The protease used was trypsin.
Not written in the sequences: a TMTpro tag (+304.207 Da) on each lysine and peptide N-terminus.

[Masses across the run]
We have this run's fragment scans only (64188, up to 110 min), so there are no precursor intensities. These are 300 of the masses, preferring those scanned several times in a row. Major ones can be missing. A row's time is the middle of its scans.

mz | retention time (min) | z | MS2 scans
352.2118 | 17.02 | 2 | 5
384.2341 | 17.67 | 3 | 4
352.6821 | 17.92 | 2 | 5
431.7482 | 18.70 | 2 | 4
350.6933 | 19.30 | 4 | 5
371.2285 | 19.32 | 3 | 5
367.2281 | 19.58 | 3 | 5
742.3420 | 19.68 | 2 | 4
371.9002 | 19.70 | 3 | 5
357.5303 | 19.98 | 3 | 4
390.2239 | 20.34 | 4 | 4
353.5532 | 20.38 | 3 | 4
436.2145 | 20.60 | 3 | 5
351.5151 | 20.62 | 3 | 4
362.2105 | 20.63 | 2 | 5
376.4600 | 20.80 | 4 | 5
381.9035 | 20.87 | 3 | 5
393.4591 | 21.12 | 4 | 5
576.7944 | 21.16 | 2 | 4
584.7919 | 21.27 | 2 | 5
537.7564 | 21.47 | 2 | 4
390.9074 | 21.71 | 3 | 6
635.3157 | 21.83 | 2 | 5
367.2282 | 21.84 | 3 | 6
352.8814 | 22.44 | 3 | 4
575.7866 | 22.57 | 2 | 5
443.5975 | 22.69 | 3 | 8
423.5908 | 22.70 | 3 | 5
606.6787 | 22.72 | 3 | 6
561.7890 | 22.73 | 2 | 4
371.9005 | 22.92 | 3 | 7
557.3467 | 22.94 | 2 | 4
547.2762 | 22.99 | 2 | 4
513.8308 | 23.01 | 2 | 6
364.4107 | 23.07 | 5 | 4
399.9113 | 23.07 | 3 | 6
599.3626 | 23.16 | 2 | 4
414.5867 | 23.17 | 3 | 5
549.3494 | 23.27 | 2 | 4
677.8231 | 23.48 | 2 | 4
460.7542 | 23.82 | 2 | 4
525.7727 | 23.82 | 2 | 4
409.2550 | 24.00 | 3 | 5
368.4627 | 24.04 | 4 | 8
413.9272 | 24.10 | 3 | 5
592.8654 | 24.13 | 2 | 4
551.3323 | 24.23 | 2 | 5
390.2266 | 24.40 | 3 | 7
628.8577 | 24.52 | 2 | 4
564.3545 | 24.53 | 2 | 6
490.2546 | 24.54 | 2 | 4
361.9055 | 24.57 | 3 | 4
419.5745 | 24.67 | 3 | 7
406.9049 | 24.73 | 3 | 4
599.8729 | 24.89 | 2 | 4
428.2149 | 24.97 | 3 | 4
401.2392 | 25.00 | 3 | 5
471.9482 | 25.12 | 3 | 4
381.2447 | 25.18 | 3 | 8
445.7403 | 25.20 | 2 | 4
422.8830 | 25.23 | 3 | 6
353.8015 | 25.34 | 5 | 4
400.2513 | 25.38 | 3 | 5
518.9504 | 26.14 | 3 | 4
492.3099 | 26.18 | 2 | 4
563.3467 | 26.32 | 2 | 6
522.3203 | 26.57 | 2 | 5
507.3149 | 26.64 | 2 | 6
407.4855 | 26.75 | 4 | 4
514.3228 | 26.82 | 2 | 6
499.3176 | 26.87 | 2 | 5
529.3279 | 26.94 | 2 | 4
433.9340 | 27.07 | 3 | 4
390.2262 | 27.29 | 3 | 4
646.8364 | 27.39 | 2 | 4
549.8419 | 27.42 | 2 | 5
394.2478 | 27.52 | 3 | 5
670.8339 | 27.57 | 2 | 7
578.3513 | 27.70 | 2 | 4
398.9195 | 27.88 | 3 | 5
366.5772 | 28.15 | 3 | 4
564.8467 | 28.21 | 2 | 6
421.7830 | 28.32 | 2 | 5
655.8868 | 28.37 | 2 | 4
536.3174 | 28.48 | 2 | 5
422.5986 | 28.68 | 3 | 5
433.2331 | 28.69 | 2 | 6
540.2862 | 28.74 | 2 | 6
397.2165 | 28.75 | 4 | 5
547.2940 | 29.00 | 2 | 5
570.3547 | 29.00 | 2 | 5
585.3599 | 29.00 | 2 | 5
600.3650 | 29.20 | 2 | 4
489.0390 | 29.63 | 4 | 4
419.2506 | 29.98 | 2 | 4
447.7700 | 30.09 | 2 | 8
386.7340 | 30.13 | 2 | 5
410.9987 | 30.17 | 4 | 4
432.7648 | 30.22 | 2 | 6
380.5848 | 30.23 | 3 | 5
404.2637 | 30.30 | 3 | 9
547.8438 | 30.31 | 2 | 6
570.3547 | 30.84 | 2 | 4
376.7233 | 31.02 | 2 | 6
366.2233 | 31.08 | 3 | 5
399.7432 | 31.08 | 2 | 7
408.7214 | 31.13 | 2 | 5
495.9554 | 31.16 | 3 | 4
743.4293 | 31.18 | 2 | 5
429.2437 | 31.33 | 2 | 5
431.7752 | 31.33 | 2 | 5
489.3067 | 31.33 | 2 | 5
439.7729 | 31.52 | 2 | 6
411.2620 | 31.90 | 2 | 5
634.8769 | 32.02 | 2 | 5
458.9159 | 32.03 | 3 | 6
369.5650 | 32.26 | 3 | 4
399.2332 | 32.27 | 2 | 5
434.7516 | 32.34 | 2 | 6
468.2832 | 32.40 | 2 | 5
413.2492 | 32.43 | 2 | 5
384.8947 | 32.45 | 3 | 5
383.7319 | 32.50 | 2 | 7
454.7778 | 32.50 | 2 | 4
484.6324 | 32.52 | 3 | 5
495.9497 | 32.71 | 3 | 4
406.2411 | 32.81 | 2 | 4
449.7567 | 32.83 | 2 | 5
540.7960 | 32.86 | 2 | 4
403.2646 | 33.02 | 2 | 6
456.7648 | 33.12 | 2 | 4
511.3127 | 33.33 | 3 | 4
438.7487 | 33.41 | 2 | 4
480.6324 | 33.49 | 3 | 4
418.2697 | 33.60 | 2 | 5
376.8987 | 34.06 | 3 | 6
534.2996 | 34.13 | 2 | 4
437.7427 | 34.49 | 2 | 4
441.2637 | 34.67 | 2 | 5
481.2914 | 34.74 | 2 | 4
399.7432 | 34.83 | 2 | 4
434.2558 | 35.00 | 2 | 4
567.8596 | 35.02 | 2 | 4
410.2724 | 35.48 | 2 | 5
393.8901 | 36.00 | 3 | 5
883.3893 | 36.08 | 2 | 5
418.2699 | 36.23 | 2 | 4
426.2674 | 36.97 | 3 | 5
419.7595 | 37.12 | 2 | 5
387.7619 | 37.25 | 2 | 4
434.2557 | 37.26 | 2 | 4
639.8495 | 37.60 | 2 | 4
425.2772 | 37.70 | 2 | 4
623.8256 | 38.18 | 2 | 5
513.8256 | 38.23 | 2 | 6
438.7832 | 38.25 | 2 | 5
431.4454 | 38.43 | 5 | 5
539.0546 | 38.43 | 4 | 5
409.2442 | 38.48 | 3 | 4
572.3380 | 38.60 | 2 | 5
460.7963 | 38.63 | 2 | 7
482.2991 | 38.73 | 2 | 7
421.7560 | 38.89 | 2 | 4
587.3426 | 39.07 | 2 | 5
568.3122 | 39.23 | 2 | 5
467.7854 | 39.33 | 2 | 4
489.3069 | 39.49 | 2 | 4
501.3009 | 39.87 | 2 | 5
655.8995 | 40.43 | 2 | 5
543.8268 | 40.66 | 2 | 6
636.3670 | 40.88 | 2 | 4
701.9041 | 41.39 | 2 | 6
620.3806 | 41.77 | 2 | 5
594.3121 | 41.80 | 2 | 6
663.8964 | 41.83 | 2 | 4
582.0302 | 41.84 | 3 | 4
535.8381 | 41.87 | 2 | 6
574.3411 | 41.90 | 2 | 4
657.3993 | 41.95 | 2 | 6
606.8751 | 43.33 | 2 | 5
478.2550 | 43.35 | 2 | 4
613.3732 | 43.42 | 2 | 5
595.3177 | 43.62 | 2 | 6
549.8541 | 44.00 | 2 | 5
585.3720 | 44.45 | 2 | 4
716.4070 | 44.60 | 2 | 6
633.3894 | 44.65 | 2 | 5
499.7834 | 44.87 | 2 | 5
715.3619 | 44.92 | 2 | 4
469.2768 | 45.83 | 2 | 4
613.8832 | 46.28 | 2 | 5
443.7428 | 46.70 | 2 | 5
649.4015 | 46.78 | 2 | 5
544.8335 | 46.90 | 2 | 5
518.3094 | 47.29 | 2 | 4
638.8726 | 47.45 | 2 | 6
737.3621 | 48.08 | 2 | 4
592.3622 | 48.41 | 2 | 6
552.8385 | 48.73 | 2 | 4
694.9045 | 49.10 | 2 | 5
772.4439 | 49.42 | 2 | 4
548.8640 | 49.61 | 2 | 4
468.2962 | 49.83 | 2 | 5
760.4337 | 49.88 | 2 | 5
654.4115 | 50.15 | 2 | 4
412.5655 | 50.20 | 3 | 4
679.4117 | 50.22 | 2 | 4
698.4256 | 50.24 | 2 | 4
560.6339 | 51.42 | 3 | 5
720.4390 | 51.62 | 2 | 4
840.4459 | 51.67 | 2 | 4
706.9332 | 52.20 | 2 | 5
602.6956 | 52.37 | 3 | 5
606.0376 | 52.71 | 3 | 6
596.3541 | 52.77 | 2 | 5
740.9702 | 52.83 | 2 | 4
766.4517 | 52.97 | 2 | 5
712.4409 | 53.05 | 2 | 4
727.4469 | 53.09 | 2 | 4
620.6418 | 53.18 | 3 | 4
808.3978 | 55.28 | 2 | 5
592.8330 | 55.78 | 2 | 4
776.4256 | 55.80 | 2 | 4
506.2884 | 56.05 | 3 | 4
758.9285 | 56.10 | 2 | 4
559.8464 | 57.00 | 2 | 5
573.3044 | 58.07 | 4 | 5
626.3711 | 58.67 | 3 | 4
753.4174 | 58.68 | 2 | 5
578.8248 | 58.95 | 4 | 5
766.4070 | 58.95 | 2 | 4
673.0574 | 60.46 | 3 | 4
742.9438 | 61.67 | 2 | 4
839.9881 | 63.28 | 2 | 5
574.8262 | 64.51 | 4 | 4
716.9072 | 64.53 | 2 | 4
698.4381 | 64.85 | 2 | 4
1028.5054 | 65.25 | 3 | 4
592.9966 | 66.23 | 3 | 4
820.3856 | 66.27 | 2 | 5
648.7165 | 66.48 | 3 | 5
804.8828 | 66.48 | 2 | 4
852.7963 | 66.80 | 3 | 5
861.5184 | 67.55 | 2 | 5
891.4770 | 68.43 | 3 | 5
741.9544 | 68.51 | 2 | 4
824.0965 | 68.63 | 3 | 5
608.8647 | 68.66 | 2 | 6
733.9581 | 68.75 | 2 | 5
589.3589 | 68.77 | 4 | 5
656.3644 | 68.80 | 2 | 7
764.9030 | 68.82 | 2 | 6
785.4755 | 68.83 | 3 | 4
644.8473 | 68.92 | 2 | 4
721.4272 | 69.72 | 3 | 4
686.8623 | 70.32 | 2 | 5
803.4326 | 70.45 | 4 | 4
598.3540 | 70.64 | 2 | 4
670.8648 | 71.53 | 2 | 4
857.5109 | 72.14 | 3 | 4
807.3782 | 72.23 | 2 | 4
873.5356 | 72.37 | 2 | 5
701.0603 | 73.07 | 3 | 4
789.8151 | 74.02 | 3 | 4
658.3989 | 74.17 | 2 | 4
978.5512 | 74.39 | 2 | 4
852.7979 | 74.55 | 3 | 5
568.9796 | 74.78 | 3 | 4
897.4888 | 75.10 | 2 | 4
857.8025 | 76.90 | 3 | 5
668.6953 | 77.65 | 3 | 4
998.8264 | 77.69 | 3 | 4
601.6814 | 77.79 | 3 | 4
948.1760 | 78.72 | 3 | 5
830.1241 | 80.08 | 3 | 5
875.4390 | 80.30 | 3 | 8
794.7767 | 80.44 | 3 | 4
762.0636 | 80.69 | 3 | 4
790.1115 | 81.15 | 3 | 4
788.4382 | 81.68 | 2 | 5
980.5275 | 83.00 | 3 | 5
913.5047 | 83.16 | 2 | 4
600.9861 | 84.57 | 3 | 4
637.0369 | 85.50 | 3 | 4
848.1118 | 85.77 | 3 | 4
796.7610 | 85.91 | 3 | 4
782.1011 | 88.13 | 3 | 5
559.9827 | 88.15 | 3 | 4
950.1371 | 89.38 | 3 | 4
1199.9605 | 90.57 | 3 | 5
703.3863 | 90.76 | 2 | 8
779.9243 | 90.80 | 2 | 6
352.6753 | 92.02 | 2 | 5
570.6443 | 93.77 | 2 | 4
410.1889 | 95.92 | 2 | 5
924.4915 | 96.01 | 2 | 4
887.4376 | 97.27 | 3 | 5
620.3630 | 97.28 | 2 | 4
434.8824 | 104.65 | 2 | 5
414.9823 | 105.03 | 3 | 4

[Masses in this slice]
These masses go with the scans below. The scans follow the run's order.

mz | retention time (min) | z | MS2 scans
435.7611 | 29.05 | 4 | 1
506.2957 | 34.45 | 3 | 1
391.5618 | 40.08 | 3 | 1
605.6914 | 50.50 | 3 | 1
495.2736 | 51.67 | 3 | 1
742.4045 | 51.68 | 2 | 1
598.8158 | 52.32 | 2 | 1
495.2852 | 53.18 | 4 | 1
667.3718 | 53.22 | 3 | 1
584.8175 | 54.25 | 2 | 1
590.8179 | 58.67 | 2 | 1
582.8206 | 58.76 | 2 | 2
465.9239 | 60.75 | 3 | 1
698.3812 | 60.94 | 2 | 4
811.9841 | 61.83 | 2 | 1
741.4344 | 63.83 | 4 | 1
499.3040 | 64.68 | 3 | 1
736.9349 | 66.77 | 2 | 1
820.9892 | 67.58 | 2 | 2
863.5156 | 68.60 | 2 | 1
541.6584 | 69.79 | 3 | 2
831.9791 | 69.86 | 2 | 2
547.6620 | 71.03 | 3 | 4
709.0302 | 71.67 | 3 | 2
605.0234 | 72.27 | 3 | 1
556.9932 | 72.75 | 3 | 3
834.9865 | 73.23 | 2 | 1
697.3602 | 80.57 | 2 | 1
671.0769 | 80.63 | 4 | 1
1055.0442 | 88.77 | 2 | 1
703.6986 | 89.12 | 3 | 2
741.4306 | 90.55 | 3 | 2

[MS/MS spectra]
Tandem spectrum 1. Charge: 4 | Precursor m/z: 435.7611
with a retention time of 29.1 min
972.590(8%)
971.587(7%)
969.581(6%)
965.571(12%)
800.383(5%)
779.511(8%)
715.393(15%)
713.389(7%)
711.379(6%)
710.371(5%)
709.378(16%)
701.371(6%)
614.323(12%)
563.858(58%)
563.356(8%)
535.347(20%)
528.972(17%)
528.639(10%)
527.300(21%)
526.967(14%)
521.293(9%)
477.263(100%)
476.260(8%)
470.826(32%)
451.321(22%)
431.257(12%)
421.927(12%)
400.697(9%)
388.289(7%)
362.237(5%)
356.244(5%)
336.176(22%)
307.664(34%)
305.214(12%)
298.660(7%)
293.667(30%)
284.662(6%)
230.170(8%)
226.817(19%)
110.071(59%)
Potential peptides:
- GDHGEGKK (very high)
Fragment matches:
b2 477.263
H immonium 110.071
y5++ 563.858
b3++ 307.664
y3++ 470.826
b4++ 336.176
y1 451.321
y4++ 535.347
y6+++ 421.927
parent-H2O++++ 431.257
intact tag 305.214
b3 614.323
b5++ 400.697
b3-H2O++ 298.660
b1 362.237
b5 800.383

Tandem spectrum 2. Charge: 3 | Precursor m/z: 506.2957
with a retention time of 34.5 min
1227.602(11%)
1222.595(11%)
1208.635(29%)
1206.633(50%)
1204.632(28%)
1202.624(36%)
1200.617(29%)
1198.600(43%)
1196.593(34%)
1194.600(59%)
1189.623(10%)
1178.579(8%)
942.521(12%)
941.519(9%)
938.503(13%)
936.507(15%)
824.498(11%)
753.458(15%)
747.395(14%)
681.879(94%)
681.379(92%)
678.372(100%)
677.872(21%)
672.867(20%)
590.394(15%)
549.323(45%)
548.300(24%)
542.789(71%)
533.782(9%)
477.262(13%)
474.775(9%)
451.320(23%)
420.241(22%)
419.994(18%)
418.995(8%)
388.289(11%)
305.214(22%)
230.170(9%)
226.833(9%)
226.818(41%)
Potential peptides:
- DGAQAYRK (very high)
Fragment matches:
y7++ 549.323
b3 548.300
y1 451.320
b1 420.241
intact tag 305.214
y2-NH3 590.394
y3-NH3 753.458
b5 747.395
b2 477.262
y4-NH3 824.498
b7++ 533.782

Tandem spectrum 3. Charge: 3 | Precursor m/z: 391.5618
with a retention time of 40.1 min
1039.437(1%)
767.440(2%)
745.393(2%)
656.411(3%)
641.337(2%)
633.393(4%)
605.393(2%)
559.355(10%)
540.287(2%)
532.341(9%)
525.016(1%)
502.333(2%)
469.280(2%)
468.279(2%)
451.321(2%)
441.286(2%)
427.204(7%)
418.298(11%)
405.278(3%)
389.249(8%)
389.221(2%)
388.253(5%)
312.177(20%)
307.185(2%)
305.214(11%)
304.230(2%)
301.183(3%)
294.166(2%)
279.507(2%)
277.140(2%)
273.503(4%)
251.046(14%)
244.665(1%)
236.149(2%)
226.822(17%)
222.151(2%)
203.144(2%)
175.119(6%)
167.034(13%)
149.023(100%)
Potential peptides:
- LNTIN[Deamidated]HR (very high)
Fragment matches:
y2 312.177
b1 418.298
intact tag 305.214
b2 532.341
y3 427.204
y1 175.119
b3 633.393
y4 540.287
a3 605.393
y5 641.337
y2-H2O 294.166

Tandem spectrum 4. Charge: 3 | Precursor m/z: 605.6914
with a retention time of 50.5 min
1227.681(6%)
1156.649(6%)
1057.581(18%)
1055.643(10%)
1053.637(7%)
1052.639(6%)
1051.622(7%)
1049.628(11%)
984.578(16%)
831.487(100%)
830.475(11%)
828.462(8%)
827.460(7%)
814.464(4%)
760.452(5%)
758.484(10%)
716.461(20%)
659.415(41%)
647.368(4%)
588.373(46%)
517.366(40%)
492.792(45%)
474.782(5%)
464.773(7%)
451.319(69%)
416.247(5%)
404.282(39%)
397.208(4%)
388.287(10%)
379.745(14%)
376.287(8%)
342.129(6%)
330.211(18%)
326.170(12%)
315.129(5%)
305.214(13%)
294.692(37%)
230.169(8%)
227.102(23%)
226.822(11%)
Potential peptides:
- VIAQDPEVAHK (very high)
Fragment matches:
b5 831.487
y1 451.319
y2 588.373
y6++ 492.792
y3 659.415
b2 517.366
b1 404.282
y2++ 294.692
internal PE 227.102
b4 716.461
y3++ 330.211
b7 1057.581
y6 984.578
y4++ 379.745
intact tag 305.214
internal PEV 326.170
y4 758.484
a1 376.287
internal DPE 342.129
b9 1227.681
b8 1156.649
internal AQD 315.129
b5-NH3 814.464
internal PEVA 397.208

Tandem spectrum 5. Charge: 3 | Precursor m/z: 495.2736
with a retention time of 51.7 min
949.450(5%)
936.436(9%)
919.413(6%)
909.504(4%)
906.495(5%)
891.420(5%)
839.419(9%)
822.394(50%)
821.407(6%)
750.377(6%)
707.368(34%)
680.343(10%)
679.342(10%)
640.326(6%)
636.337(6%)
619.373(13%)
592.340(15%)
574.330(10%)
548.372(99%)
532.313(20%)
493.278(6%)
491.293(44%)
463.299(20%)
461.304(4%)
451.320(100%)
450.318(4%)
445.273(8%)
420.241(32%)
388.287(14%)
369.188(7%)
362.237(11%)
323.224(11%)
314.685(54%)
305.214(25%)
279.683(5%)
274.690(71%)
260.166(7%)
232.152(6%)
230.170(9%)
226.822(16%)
Potential peptides:
- WTDDNPK (very high)
Fragment matches:
y1 451.320
y2 548.372
y2++ 274.690
b4 822.394
b1 491.293
b3 707.368
intact tag 305.214
a1 463.299
b2 592.340
b2-H2O 574.330
b5 936.436
b5-NH3 919.413

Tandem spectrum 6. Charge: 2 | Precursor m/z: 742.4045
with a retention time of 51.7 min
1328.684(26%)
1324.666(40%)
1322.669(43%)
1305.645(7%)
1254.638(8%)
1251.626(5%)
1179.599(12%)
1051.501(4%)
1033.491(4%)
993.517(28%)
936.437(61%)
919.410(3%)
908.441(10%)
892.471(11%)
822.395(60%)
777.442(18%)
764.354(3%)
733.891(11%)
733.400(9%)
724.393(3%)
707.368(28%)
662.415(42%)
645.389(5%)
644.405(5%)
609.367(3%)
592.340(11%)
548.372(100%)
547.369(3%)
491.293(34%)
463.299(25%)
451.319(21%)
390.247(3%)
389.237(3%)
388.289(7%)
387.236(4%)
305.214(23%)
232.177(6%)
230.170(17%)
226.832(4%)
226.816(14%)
Same neutral mass as scan 5, at another charge and at about the same time. Shared peaks include that scan's b1, b2, b3, b4, b5, y1 and y2.
Potential peptides:
- WTDDNPK (very high)
Fragment matches:
y2 548.372
b5 936.437
b4 822.395
y3 662.415
b1 491.293
b3 707.368
y6 993.517
a1 463.299
intact tag 305.214
y1 451.319
y4 777.442
parent-NH3++ 733.891
b2 592.340
y5 892.471
a5 908.441
parent-H2O++ 733.400
y3-H2O 644.405
y3-NH3 645.389
b6 1033.491
b5-NH3 919.410

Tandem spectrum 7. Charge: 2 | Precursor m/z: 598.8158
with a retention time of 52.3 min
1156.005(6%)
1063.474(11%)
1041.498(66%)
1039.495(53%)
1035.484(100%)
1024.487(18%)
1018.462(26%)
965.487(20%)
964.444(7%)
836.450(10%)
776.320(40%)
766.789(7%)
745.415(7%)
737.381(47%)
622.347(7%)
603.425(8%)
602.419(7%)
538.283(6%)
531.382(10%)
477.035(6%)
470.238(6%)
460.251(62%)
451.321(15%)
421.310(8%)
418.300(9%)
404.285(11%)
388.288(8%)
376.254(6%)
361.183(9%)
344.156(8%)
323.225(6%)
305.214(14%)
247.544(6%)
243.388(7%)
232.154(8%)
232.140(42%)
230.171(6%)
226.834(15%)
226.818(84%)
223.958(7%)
Potential peptides:
- VW[Dioxidation]DVEGR (high)
Fragment matches:
y4 460.251
b3 737.381
y2 232.140
y6-NH3 776.320
b5 965.487
intact tag 305.214
b1 404.285
b4 836.450
y3 361.183
y3-NH3 344.156
b2 622.347

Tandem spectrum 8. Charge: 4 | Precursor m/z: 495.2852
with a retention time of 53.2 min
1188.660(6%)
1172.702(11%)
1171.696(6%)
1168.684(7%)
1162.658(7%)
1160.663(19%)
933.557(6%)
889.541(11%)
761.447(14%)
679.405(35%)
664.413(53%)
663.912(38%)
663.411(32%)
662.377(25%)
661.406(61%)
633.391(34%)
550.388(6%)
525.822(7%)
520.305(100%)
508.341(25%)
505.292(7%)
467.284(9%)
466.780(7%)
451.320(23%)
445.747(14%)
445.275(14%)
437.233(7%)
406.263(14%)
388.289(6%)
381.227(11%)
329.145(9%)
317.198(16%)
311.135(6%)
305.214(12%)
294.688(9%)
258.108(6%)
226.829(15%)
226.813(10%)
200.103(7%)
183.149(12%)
Potential peptides:
- TNLQEAQPLGNGK (very high)
Fragment matches:
b2 520.305
y4 679.405
b3 633.391
y4-NH3 662.377
y2 508.341
y1 451.320
b4 761.447
y6++ 445.275
b1 406.263
intact tag 305.214
y6 889.541
internal QEA 329.145
internal AQ 200.103
internal QEA-H2O 311.135
internal QE 258.108

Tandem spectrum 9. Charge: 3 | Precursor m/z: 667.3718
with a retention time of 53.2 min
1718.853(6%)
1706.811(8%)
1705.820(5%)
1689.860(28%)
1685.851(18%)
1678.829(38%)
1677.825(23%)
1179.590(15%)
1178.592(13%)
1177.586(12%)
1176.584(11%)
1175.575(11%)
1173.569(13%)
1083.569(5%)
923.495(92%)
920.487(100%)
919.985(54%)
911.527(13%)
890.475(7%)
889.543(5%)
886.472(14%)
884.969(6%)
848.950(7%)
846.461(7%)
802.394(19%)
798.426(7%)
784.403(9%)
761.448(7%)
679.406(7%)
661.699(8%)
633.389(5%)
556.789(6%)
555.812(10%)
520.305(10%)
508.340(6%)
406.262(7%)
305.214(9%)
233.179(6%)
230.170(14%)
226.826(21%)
Potential peptides: no peptide assigned

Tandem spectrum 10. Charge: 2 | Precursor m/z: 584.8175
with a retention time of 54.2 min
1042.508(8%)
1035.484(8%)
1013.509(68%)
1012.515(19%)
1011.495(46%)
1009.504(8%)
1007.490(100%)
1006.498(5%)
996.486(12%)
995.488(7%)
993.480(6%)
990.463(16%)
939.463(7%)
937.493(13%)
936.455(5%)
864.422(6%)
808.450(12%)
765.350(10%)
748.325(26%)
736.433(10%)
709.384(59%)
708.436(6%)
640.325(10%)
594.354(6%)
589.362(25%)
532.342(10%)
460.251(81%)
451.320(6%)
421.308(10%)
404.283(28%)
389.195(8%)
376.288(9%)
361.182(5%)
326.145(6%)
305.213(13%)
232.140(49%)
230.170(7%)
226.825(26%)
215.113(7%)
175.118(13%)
Against scan 7, the neutral mass is about 28.00 Da lighter. Recurring here: scan 7's b1, y2, y3 and y4. Moved by the same mass: scan 7's b2 to 594.354, b3 to 709.384, b4 to 808.450, b5 to 937.493.
Potential peptides:
- VW[Trp->Kynurenin]DVEGR (high)
Fragment matches:
y4 460.251
b3 709.384
y2 232.140
b1 404.283
y6-NH3 748.325
y1 175.118
intact tag 305.213
b5 937.493
b4 808.450
y6 765.350
a1 376.288
y2-NH3 215.113
b2 594.354
y3 361.182

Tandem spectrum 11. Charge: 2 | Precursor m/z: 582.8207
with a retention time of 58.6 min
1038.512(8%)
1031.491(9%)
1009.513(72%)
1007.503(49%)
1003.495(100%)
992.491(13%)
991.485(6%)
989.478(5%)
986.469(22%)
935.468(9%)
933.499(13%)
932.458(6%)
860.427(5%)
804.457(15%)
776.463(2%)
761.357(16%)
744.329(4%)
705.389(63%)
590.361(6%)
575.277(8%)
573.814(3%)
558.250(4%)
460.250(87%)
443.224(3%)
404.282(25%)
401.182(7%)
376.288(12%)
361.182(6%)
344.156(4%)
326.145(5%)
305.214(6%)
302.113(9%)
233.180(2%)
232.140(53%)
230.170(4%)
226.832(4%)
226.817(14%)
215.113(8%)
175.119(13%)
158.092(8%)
Compared with scan 10, this peptide measures about 3.99 Da lighter. Shared peaks include that scan's b1, y1, y2, y3 and y4. Moved by the same mass: scan 10's b2 to 590.361, b3 to 705.389, b4 to 804.457, b5 to 933.499, y6 to 761.357.
Potential peptides:
- VWDVEGR (very high)
Fragment matches:
y4 460.250
b3 705.389
y2 232.140
b1 404.282
y6 761.357
b4 804.457
y1 175.119
b5 933.499
a1 376.288
internal WD 302.113
y5 575.277
y2-NH3 215.113
y1-NH3 158.092
internal WDV 401.182
intact tag 305.214
y3 361.182
b2 590.361
y6-NH3 744.329
y3-NH3 344.156
y5-NH3 558.250
y4-NH3 443.224
parent-H2O++ 573.814
a4 776.463

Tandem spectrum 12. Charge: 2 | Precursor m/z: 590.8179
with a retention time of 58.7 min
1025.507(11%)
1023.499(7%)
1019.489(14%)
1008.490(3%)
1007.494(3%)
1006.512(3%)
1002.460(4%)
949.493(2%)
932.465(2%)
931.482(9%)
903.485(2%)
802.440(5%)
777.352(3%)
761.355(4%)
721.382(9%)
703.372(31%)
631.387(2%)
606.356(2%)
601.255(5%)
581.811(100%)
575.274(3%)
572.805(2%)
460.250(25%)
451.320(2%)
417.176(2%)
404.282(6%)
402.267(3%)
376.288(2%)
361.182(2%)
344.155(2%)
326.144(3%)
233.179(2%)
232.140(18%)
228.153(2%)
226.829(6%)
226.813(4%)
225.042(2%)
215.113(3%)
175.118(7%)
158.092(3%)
Relative to scan 11, this peptide measures about 15.99 Da heavier. The peaks in common include that scan's b1, y1, y2, y3, y4 and y5. Moved by the same mass: scan 11's b2 to 606.356, b3 to 721.382, b5 to 949.493, y6 to 777.352.
Potential peptides:
- VW[Oxidation]DVEGR (high)
Fragment matches:
parent-H2O++ 581.811
b3-H2O 703.372
y4 460.250
y2 232.140
b5-H2O 931.482
b3 721.382
y1 175.118
b1 404.282
b4-H2O 802.440
y2-NH3 215.113
y1-NH3 158.092
y5 575.274
b6 1006.512
y6 777.352
a1 376.288
internal W[Oxidation]DV 417.176
y3-NH3 344.155
y3 361.182
b2 606.356
b5 949.493

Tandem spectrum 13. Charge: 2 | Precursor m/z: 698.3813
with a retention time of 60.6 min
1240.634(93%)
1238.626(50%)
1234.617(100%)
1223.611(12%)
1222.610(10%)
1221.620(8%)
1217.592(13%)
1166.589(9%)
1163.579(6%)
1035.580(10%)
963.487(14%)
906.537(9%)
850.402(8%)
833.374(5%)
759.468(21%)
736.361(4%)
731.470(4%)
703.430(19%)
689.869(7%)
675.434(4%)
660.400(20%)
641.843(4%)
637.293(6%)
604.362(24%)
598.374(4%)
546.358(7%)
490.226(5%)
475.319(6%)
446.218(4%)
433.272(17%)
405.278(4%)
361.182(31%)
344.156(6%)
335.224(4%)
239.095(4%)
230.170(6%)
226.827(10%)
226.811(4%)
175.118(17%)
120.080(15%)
Potential peptides:
- QLNVFEGER (very high)
Fragment matches:
y3 361.182
b4 759.468
b3 660.400
b1 433.272
y1 175.118
F immonium 120.080
y8 963.487
b6 1035.580
b5 906.537
y7 850.402
b2 546.358
parent-NH3++ 689.869
y3-NH3 344.156
y5 637.293
y4 490.226
y7-NH3 833.374
y6 736.361
a1 405.278
a4 731.470

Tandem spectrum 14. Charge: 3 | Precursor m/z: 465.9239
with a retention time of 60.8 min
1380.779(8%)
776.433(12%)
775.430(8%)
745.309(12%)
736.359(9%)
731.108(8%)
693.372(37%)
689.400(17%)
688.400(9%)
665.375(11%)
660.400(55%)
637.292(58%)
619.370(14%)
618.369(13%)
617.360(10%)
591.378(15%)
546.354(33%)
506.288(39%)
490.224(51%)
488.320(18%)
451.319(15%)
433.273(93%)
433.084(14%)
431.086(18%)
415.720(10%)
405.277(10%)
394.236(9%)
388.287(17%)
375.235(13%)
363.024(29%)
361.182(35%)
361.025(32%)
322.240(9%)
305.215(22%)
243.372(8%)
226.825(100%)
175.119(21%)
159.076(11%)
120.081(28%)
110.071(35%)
The same neutral mass as scan 13, at another charge and at about the same time. Shared peaks include scan 13's b1, b2, b3, y1, y3, y4, y5 and y6.
Potential peptides:
- QLNVFEGER (very high)
Fragment matches:
b1 433.273
y5 637.292
b3 660.400
y4 490.224
y3 361.182
b2 546.354
F immonium 120.081
intact tag 305.215
y1 175.119
a1 405.277
y6 736.359
Probable second peptide in the scan: GSGISAEILSR (3+), giving y3 375.235, y4 488.320, b3 506.288, y5 617.360, b4 619.370, y6 688.400, y7 775.430

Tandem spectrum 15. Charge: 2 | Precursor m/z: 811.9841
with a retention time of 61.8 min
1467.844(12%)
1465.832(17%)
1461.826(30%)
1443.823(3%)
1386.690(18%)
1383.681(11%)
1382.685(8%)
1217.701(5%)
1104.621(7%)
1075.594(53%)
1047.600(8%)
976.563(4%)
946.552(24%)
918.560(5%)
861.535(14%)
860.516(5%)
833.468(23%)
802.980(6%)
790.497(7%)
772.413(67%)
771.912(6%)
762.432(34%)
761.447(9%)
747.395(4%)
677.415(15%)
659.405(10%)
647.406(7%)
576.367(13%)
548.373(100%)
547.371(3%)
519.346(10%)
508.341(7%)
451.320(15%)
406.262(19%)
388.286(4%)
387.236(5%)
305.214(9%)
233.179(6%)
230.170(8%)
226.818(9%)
Potential peptides:
- TLGADALEPK (very high)
Fragment matches:
y2 548.373
b8 1075.594
b5 762.432
b7 946.552
b6 833.468
b1 406.262
y3 677.415
y1 451.320
y5 861.535
b3 576.367
y3-H2O 659.405
b2 519.346
intact tag 305.214
y7 1047.600
b4 647.406
y8 1104.621
y4 790.497
parent-H2O++ 802.980
y9 1217.701
a7 918.560
y6 976.563

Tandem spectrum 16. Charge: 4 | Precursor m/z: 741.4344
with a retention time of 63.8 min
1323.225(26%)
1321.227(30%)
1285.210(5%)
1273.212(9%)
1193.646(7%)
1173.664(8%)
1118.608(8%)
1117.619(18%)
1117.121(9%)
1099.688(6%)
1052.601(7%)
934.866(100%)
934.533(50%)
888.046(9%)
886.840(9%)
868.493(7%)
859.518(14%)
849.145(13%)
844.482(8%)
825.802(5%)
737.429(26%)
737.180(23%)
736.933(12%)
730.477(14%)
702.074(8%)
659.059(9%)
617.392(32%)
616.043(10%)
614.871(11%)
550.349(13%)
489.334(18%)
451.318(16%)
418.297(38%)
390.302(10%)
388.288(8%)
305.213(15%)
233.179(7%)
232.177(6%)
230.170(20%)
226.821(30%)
Potential peptides:
- IAQIEEEANKESEKK (very high)
Fragment matches:
b1 418.297
b3 617.392
parent-NH3++++ isotope 737.429
parent-NH3++++ 737.180
b2 489.334
y11++ isotope 1117.619
y1 451.318
intact tag 305.213
b4 730.477
b5 859.518
y14+++ 849.145
y4++ 550.349
parent-H2O++++ 736.933
y5++ 614.871
a1 390.302
y8+++ 616.043
y14++ 1273.212
y7++ 888.046
y9+++ 659.059
y11++ 1117.121
y10+++ 702.074
y12++ 1173.664
y10++ 1052.601
y4 1099.688

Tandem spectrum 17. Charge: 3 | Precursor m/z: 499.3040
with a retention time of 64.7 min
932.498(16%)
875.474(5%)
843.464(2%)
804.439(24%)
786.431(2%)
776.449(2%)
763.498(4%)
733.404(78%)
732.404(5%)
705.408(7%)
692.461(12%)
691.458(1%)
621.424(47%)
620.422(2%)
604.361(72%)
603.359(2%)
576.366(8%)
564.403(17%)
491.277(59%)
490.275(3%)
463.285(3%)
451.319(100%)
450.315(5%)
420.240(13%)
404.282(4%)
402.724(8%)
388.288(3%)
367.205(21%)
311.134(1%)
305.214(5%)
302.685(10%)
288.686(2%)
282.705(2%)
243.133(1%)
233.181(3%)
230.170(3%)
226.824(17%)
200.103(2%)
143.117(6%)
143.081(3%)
Potential peptides:
- DALEAAGLK (very high)
Fragment matches:
y1 451.319
b4 733.404
b3 604.361
b2 491.277
y3 621.424
b5 804.439
y2 564.403
b7 932.498
b1 420.240
y4 692.461
a3 576.366
a4 705.408
b6 875.474
intact tag 305.214
y5 763.498
a2 463.285
internal AA 143.081
internal AAG 200.103
y2++ 282.705
a5 776.449
b5-H2O 786.431
internal LE 243.133

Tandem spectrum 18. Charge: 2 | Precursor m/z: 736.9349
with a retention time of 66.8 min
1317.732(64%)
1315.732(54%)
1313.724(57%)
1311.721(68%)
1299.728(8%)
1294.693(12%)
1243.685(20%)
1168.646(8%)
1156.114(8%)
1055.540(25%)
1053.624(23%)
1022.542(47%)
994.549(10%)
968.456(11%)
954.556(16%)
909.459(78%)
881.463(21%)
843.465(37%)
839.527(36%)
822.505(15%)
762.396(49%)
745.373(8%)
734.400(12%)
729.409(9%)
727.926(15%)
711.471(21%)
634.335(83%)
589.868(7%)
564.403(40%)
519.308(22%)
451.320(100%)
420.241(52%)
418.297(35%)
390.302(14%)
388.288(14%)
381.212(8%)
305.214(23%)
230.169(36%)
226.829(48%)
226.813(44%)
Potential peptides:
- DVDQFIK (very high)
Fragment matches:
y1 451.320
b3 634.335
b5 909.459
b1 420.241
b4 762.396
b6 1022.542
y2 564.403
y4 839.527
intact tag 305.214
y6 1053.624
b2 519.308
y3 711.471
a5 881.463
y5 954.556
y4-NH3 822.505
parent-H2O++ 727.926
a4 734.400
a6 994.549
b4-NH3 745.373

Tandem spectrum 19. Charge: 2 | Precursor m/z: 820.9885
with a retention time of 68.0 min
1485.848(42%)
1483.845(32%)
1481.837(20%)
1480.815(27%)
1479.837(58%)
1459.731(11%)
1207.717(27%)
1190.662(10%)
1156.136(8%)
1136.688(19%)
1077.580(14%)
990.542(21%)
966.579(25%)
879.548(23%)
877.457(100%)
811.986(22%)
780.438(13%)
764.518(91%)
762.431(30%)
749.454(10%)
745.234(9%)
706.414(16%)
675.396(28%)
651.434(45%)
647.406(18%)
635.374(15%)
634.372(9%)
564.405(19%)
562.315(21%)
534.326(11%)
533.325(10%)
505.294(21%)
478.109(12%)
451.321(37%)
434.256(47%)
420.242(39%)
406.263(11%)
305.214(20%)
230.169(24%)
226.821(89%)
Potential peptides:
- EAGLSDLSLK (very high)
Fragment matches:
b6 877.457
y4 764.518
b1 434.256
y3 651.434
y1 451.321
b5 762.431
b4 675.396
y9 1207.717
y6 966.579
y5 879.548
parent-H2O++ 811.986
b2 505.294
b7 990.542
b3 562.315
intact tag 305.214
y8 1136.688
y2 564.405
a4 647.406
b8 1077.580
a1 406.263
a3 534.326
b9 1190.662

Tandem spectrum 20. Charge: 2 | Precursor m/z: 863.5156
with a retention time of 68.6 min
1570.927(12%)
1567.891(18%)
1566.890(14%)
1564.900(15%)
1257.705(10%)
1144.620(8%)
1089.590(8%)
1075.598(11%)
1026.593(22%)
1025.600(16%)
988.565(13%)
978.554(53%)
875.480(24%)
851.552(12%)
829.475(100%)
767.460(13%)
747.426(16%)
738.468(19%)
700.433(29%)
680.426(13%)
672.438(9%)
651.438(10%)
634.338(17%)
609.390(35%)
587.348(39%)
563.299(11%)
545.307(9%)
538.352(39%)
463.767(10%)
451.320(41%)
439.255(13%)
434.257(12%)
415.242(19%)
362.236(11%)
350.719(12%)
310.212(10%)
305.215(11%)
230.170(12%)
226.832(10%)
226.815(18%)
Potential peptides:
- EEALQLSSIK (very high)
Fragment matches:
y1 451.320
b5 875.480
y4 738.468
b3 634.338
b4 747.426
b6 988.565
y5 851.552
b1 434.257
b2 563.299
intact tag 305.215
b7 1075.598
y3 651.438
b9-H2O 1257.705
b8-H2O 1144.620
Probable second peptide in the scan: GPQIEPVLENVQPNSAASK (3+), giving y2 538.352, b3 587.348, y3 609.390, y4 680.426, b4 700.433, y5 767.460, b5 829.475, y7 978.554, b7 1025.600

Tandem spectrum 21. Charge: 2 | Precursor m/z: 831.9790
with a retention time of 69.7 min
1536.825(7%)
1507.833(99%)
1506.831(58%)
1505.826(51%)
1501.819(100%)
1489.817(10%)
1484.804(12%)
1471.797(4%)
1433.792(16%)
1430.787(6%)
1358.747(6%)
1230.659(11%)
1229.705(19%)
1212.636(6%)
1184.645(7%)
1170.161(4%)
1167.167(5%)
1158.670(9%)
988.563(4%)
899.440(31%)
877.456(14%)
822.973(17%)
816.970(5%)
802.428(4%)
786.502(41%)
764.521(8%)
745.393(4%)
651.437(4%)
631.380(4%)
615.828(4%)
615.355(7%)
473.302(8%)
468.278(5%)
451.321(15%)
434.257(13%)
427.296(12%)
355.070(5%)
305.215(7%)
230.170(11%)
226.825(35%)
Against scan 19, this peptide measures about 21.98 Da heavier. The peaks in common include that scan's b1, y1, y3 and y4. Shifted by that mass: scan 19's b6 to 899.440, b9 to 1212.636, y6 to 988.563, y8 to 1158.670, y9 to 1229.705.
Potential peptides:
- EAGLSDLSLK, carrying a sodium ion in place of a proton (+21.982 Da) at an undetermined site (high)
Fragment matches:
b6 899.440
y9 1229.705
parent-H2O++ 822.973
y1 451.321
b1 434.257
y8 1158.670
y4 764.521
a9 1184.645
y9++ 615.355
intact tag 305.215
b9 1212.636
y6 988.563
y3 651.437

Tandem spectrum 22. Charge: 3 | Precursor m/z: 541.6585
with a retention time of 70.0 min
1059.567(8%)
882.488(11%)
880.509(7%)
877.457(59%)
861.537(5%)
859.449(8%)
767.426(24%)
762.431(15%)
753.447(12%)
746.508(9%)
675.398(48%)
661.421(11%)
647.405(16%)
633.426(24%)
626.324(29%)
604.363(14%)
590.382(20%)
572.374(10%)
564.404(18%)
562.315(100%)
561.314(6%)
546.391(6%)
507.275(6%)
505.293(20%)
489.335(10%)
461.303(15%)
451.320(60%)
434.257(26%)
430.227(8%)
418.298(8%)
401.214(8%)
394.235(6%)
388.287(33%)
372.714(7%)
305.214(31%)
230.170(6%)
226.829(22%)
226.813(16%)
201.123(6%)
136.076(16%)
Against scan 19, this peptide measures about 18.01 Da lighter. The peaks in common include scan 19's b1, b2, b3, b4, b5, b6, y1 and y2. Shifted by that mass: that scan's b8 to 1059.567, y3 to 633.426, y4 to 746.508, y5 to 861.537.
Potential peptides:
- EAGLSDLS[Dehydrated]LK (high)
Fragment matches:
b3 562.315
y1 451.320
b6 877.457
b4 675.398
intact tag 305.214
b1 434.257
y3 633.426
b2 505.293
y2 564.404
a4 647.405
b5 762.431
y4 746.508
b8 1059.567
b6-H2O 859.449
internal LS 201.123
y2-H2O 546.391
y5 861.537

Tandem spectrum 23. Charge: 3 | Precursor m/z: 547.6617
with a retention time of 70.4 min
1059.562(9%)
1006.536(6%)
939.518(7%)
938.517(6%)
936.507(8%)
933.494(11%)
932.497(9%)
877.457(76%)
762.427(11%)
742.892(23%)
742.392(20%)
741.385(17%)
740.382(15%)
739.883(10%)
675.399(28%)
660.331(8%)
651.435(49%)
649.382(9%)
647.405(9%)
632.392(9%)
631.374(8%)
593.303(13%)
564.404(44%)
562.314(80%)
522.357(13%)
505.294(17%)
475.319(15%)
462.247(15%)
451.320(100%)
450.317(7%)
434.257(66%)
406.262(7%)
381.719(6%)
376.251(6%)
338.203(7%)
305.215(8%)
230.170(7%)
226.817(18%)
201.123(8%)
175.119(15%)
Same neutral mass as scan 19, at another charge, but 2 min later. Shared peaks include that scan's b2, b3, b4, b5, b6, y1, y2 and y3.
Potential peptides:
- EAGLSDLSLK (very high)
Fragment matches:
y1 451.320
b3 562.314
b6 877.457
b1 434.257
y3 651.435
y2 564.404
b4 675.399
b2 505.294
b5 762.427
a4 647.405
b8-H2O 1059.562
intact tag 305.215
internal LS 201.123
a1 406.262

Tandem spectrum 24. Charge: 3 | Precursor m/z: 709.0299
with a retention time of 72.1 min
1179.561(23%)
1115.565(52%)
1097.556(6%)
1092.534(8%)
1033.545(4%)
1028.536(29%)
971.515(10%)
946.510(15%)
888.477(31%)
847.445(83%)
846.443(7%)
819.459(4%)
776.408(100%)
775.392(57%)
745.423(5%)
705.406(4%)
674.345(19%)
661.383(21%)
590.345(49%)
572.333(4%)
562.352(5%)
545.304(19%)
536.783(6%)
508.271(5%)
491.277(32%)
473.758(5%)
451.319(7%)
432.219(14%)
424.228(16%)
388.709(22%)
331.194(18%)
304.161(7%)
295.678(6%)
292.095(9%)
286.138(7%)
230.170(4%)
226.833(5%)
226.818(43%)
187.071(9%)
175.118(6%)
Potential peptides:
- GEVADAVSGM[Oxidation]LTELQER (very high)
Fragment matches:
b5 776.408
b6 847.445
y6 775.392
y10-CH4SO 1115.565
b3 590.345
b2 491.277
y7 888.477
y9-CH4SO 1028.536
y10 1179.561
b4 661.383
y5 674.345
y4 545.304
b7 946.510
y3 432.219
y8-CH4SO 971.515
internal AD 187.071
internal SGM[Oxidation] 292.095
y9 1092.534
y2 304.161
internal VAD 286.138
y1 175.118
a3 562.352
b3-H2O 572.333
b8 1033.545

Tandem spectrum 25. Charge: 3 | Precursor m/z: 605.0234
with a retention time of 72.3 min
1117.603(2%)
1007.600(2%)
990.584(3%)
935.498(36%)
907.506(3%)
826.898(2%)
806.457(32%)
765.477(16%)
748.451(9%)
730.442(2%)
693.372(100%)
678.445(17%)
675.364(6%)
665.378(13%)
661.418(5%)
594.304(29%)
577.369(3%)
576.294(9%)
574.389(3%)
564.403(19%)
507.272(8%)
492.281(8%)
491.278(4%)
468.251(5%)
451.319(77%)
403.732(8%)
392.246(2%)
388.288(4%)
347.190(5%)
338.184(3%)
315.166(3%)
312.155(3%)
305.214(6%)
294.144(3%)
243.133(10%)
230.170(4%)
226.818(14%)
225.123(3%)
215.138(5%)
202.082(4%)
Potential peptides:
- SDSVIELSNIK (very high)
Fragment matches:
b4 693.372
y1 451.319
b6 935.498
b5 806.457
b3 594.304
y2 564.403
y3 678.445
y4 765.477
a4 665.378
internal IE 243.133
y4-NH3 748.451
b3-H2O 576.294
b2 507.272
b4-H2O 675.364
intact tag 305.214
internal IE-CO 215.138
y3-NH3 661.418
internal SN 202.082
internal LSN 315.166
internal IE-H2O 225.123
y6-NH3 990.584
a6 907.506
b8-H2O 1117.603
y6 1007.600
b1 392.246

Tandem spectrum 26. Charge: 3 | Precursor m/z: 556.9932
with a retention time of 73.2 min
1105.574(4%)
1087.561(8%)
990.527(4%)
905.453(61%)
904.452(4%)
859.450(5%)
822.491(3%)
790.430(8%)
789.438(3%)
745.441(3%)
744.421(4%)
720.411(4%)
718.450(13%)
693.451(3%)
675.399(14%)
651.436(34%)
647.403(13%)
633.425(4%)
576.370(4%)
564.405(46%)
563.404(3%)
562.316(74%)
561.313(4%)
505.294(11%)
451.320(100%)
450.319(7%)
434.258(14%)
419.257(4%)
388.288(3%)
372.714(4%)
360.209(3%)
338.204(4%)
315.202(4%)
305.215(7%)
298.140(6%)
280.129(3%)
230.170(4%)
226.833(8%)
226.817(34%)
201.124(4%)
Relative to scan 23, this peptide measures about 27.99 Da heavier. Shared peaks include scan 23's b1, b2, b3, b4, y1, y2 and y3. Shifted by that mass: that scan's b5 to 790.430, b6 to 905.453.
Potential peptides:
- EAGLS[Formyl]DLSLK (high)
Fragment matches:
y1 451.320
b3 562.316
b6 905.453
y2 564.405
y3 651.436
b1 434.258
b4 675.399
a4 647.403
b2 505.294
b8-H2O 1087.561
b5 790.430
intact tag 305.215
internal LS 201.124
b8 1105.574
y3-H2O 633.425

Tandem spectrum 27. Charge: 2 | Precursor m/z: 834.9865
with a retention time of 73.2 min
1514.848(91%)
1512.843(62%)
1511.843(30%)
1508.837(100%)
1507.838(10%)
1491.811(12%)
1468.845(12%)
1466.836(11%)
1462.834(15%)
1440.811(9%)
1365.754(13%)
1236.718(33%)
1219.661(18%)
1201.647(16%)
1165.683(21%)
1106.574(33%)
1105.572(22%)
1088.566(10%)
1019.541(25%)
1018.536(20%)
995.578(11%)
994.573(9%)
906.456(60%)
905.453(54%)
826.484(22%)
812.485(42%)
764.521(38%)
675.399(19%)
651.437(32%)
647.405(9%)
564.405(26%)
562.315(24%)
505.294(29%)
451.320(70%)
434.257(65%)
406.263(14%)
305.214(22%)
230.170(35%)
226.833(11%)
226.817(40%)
Same neutral mass as scan 26, at another charge and at about the same time. Shared peaks include scan 26's b2, b3, b4, b6, b8, y1, y2 and y3.
Potential peptides:
- EAGLS[Formyl]DLSLK (high)
Fragment matches:
y1 451.320
b1 434.257
b6 isotope 906.456
b6 905.453
y4 764.521
y3 651.437
b2 505.294
y2 564.405
b7 isotope 1019.541
b3 562.315
intact tag 305.214
b8 1105.572
b7 1018.536
b4 675.399
a1 406.263
y6 isotope 995.578
y6 994.573
a4 647.405

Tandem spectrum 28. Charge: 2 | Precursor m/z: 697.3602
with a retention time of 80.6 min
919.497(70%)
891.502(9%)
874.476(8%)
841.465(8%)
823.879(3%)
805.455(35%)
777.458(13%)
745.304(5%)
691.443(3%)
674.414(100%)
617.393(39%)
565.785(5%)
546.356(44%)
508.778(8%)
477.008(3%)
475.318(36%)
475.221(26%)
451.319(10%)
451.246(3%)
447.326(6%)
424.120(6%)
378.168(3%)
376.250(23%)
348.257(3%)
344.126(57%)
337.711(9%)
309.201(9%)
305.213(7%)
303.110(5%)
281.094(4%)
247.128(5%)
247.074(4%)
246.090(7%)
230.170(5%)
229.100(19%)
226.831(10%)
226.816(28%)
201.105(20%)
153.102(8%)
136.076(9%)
Potential peptides:
- AVAAGMNPMDL (very high)
Fragment matches:
b5 674.414
b7 919.497
internal PMD 344.126
b3 546.356
b4 617.393
b2 475.318
b6 805.455
y4 475.221
b1 376.250
internal PM-CO 201.105
internal PM 229.100
a6 777.458
a7 891.502
intact tag 305.213
internal MN 246.090
a2 447.326
y2 247.128
internal GMN 303.110
internal MD 247.074
y3 378.168
a1 348.257

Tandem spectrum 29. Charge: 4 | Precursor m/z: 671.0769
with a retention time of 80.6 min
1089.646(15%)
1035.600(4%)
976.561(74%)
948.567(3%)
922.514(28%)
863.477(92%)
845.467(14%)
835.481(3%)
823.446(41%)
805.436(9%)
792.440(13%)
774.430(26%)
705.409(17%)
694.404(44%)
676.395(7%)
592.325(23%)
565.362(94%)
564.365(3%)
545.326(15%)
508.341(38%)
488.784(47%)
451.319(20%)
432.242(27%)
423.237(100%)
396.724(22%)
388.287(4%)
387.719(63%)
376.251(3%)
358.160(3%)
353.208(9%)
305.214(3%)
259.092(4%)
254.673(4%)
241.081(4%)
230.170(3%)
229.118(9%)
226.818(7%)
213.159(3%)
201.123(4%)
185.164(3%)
Potential peptides: unidentified
Seems to contain ions of: ASEISALIVEEGGK (3+), giving y1 451.319, y2 508.341, y3 565.362, b3 592.325, y4 694.404, b4 705.409, b5 792.440, y5 823.446, b6 863.477, y6 922.514, b7 976.561, y7 1035.600, b8 1089.646

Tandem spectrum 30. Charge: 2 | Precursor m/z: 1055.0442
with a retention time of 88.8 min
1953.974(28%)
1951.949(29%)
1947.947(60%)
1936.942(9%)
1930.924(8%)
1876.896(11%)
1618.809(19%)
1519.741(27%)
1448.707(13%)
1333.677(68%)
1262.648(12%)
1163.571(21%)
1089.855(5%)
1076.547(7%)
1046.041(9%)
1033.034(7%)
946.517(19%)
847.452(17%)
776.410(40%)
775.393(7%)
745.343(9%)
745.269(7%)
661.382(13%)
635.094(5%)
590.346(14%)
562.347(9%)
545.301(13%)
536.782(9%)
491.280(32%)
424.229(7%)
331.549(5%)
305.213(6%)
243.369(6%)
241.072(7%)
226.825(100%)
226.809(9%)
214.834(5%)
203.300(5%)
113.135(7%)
Compared with scan 24, this peptide measures about 15.99 Da lighter. The peaks in common include that scan's b2, b3, b4, b5, b6, b7, y4 and y6. Moved by the same mass: scan 24's y9 to 1076.547, y10 to 1163.571.
Potential peptides:
- GEVADAVSGMLTELQER (very high)
Fragment matches:
y12 1333.677
b5 776.410
b2 491.280
y14 1519.741
y10 1163.571
b7 946.517
y15 1618.809
b6 847.452
b3 590.346
y13 1448.707
b4 661.382
y4 545.301
y11 1262.648
a3 562.347
parent-H2O++ 1046.041
y6 775.393
y9 1076.547
intact tag 305.213

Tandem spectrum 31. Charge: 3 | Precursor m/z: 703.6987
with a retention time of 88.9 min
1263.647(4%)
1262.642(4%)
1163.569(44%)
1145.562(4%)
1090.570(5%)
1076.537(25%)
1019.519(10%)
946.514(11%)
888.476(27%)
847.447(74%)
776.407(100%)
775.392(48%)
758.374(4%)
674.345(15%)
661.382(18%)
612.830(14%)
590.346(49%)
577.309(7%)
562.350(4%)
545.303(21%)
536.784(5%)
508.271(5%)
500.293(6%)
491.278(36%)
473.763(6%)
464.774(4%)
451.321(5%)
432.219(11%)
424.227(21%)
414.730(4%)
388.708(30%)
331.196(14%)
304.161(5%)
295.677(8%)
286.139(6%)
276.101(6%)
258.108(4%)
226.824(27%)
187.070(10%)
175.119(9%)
Same neutral mass as scan 30, in a different charge state and at about the same time. The peaks in common include scan 30's b5, b6, b7, y4, y6, y9, y10 and y11.
Potential peptides:
- GEVADAVSGMLTELQER (very high)
Fragment matches:
b5 776.407
b6 847.447
b3 590.346
y6 775.392
y10 1163.569
b2 491.278
y7 888.476
y9 1076.537
y4 545.303
b4 661.382
y5 674.345
y3 432.219
b7 946.514
internal AD 187.070
y8 1019.519
y1 175.119
internal VAD 286.139
internal SGM 276.101
y2 304.161
b9 1090.570
y10-H2O 1145.562
y11 isotope 1263.647
a3 562.350
y11 1262.642
internal QE 258.108
y6-NH3 758.374

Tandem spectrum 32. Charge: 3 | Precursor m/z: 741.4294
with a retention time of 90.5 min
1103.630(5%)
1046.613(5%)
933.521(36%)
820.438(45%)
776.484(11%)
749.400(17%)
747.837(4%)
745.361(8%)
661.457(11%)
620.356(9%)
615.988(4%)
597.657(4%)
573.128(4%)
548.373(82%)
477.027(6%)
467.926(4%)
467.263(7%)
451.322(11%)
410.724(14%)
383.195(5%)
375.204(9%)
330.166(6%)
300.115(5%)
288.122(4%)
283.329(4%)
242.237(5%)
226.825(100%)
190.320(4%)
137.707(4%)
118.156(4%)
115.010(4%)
Potential peptides:
- ESVEAILGETLDLPK (very high)
Fragment matches:
y2 548.373
b5 820.438
b6 933.521
b4 749.400
y1 451.322
y4 776.484
y3 661.457
b3 620.356
internal TLD 330.166
b7 1046.613
b8 1103.630
internal GET 288.122

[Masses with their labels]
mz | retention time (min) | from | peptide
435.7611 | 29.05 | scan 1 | GDHGEGKK
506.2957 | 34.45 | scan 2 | DGAQAYRK
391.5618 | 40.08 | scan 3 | LNTIN[Deamidated]HR
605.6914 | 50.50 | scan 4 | VIAQDPEVAHK
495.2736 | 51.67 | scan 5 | WTDDNPK
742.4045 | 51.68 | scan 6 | WTDDNPK
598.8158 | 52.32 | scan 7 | VW[Dioxidation]DVEGR
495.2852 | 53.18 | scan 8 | TNLQEAQPLGNGK
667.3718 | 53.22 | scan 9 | not assigned
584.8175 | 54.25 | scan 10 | VW[Trp->Kynurenin]DVEGR
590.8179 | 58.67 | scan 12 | VW[Oxidation]DVEGR
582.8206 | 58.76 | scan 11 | VWDVEGR
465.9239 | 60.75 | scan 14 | QLNVFEGER
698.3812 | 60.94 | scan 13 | QLNVFEGER
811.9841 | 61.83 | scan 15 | TLGADALEPK
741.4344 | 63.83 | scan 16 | IAQIEEEANKESEKK
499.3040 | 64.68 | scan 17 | DALEAAGLK
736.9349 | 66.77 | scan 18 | DVDQFIK
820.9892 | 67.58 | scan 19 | EAGLSDLSLK
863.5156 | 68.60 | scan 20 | EEALQLSSIK
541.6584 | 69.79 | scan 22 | EAGLSDLS[Dehydrated]LK
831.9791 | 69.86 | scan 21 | EAGLSDLSLK, carrying a sodium ion in place of a proton (+21.982 Da) at an undetermined site
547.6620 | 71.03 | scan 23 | EAGLSDLSLK
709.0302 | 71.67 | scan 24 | GEVADAVSGM[Oxidation]LTELQER
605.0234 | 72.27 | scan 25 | SDSVIELSNIK
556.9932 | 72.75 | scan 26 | EAGLS[Formyl]DLSLK
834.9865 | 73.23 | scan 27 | EAGLS[Formyl]DLSLK
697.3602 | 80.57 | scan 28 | AVAAGMNPMDL
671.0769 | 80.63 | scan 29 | not assigned
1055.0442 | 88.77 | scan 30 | GEVADAVSGMLTELQER
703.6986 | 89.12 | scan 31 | GEVADAVSGMLTELQER
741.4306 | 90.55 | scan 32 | ESVEAILGETLDLPK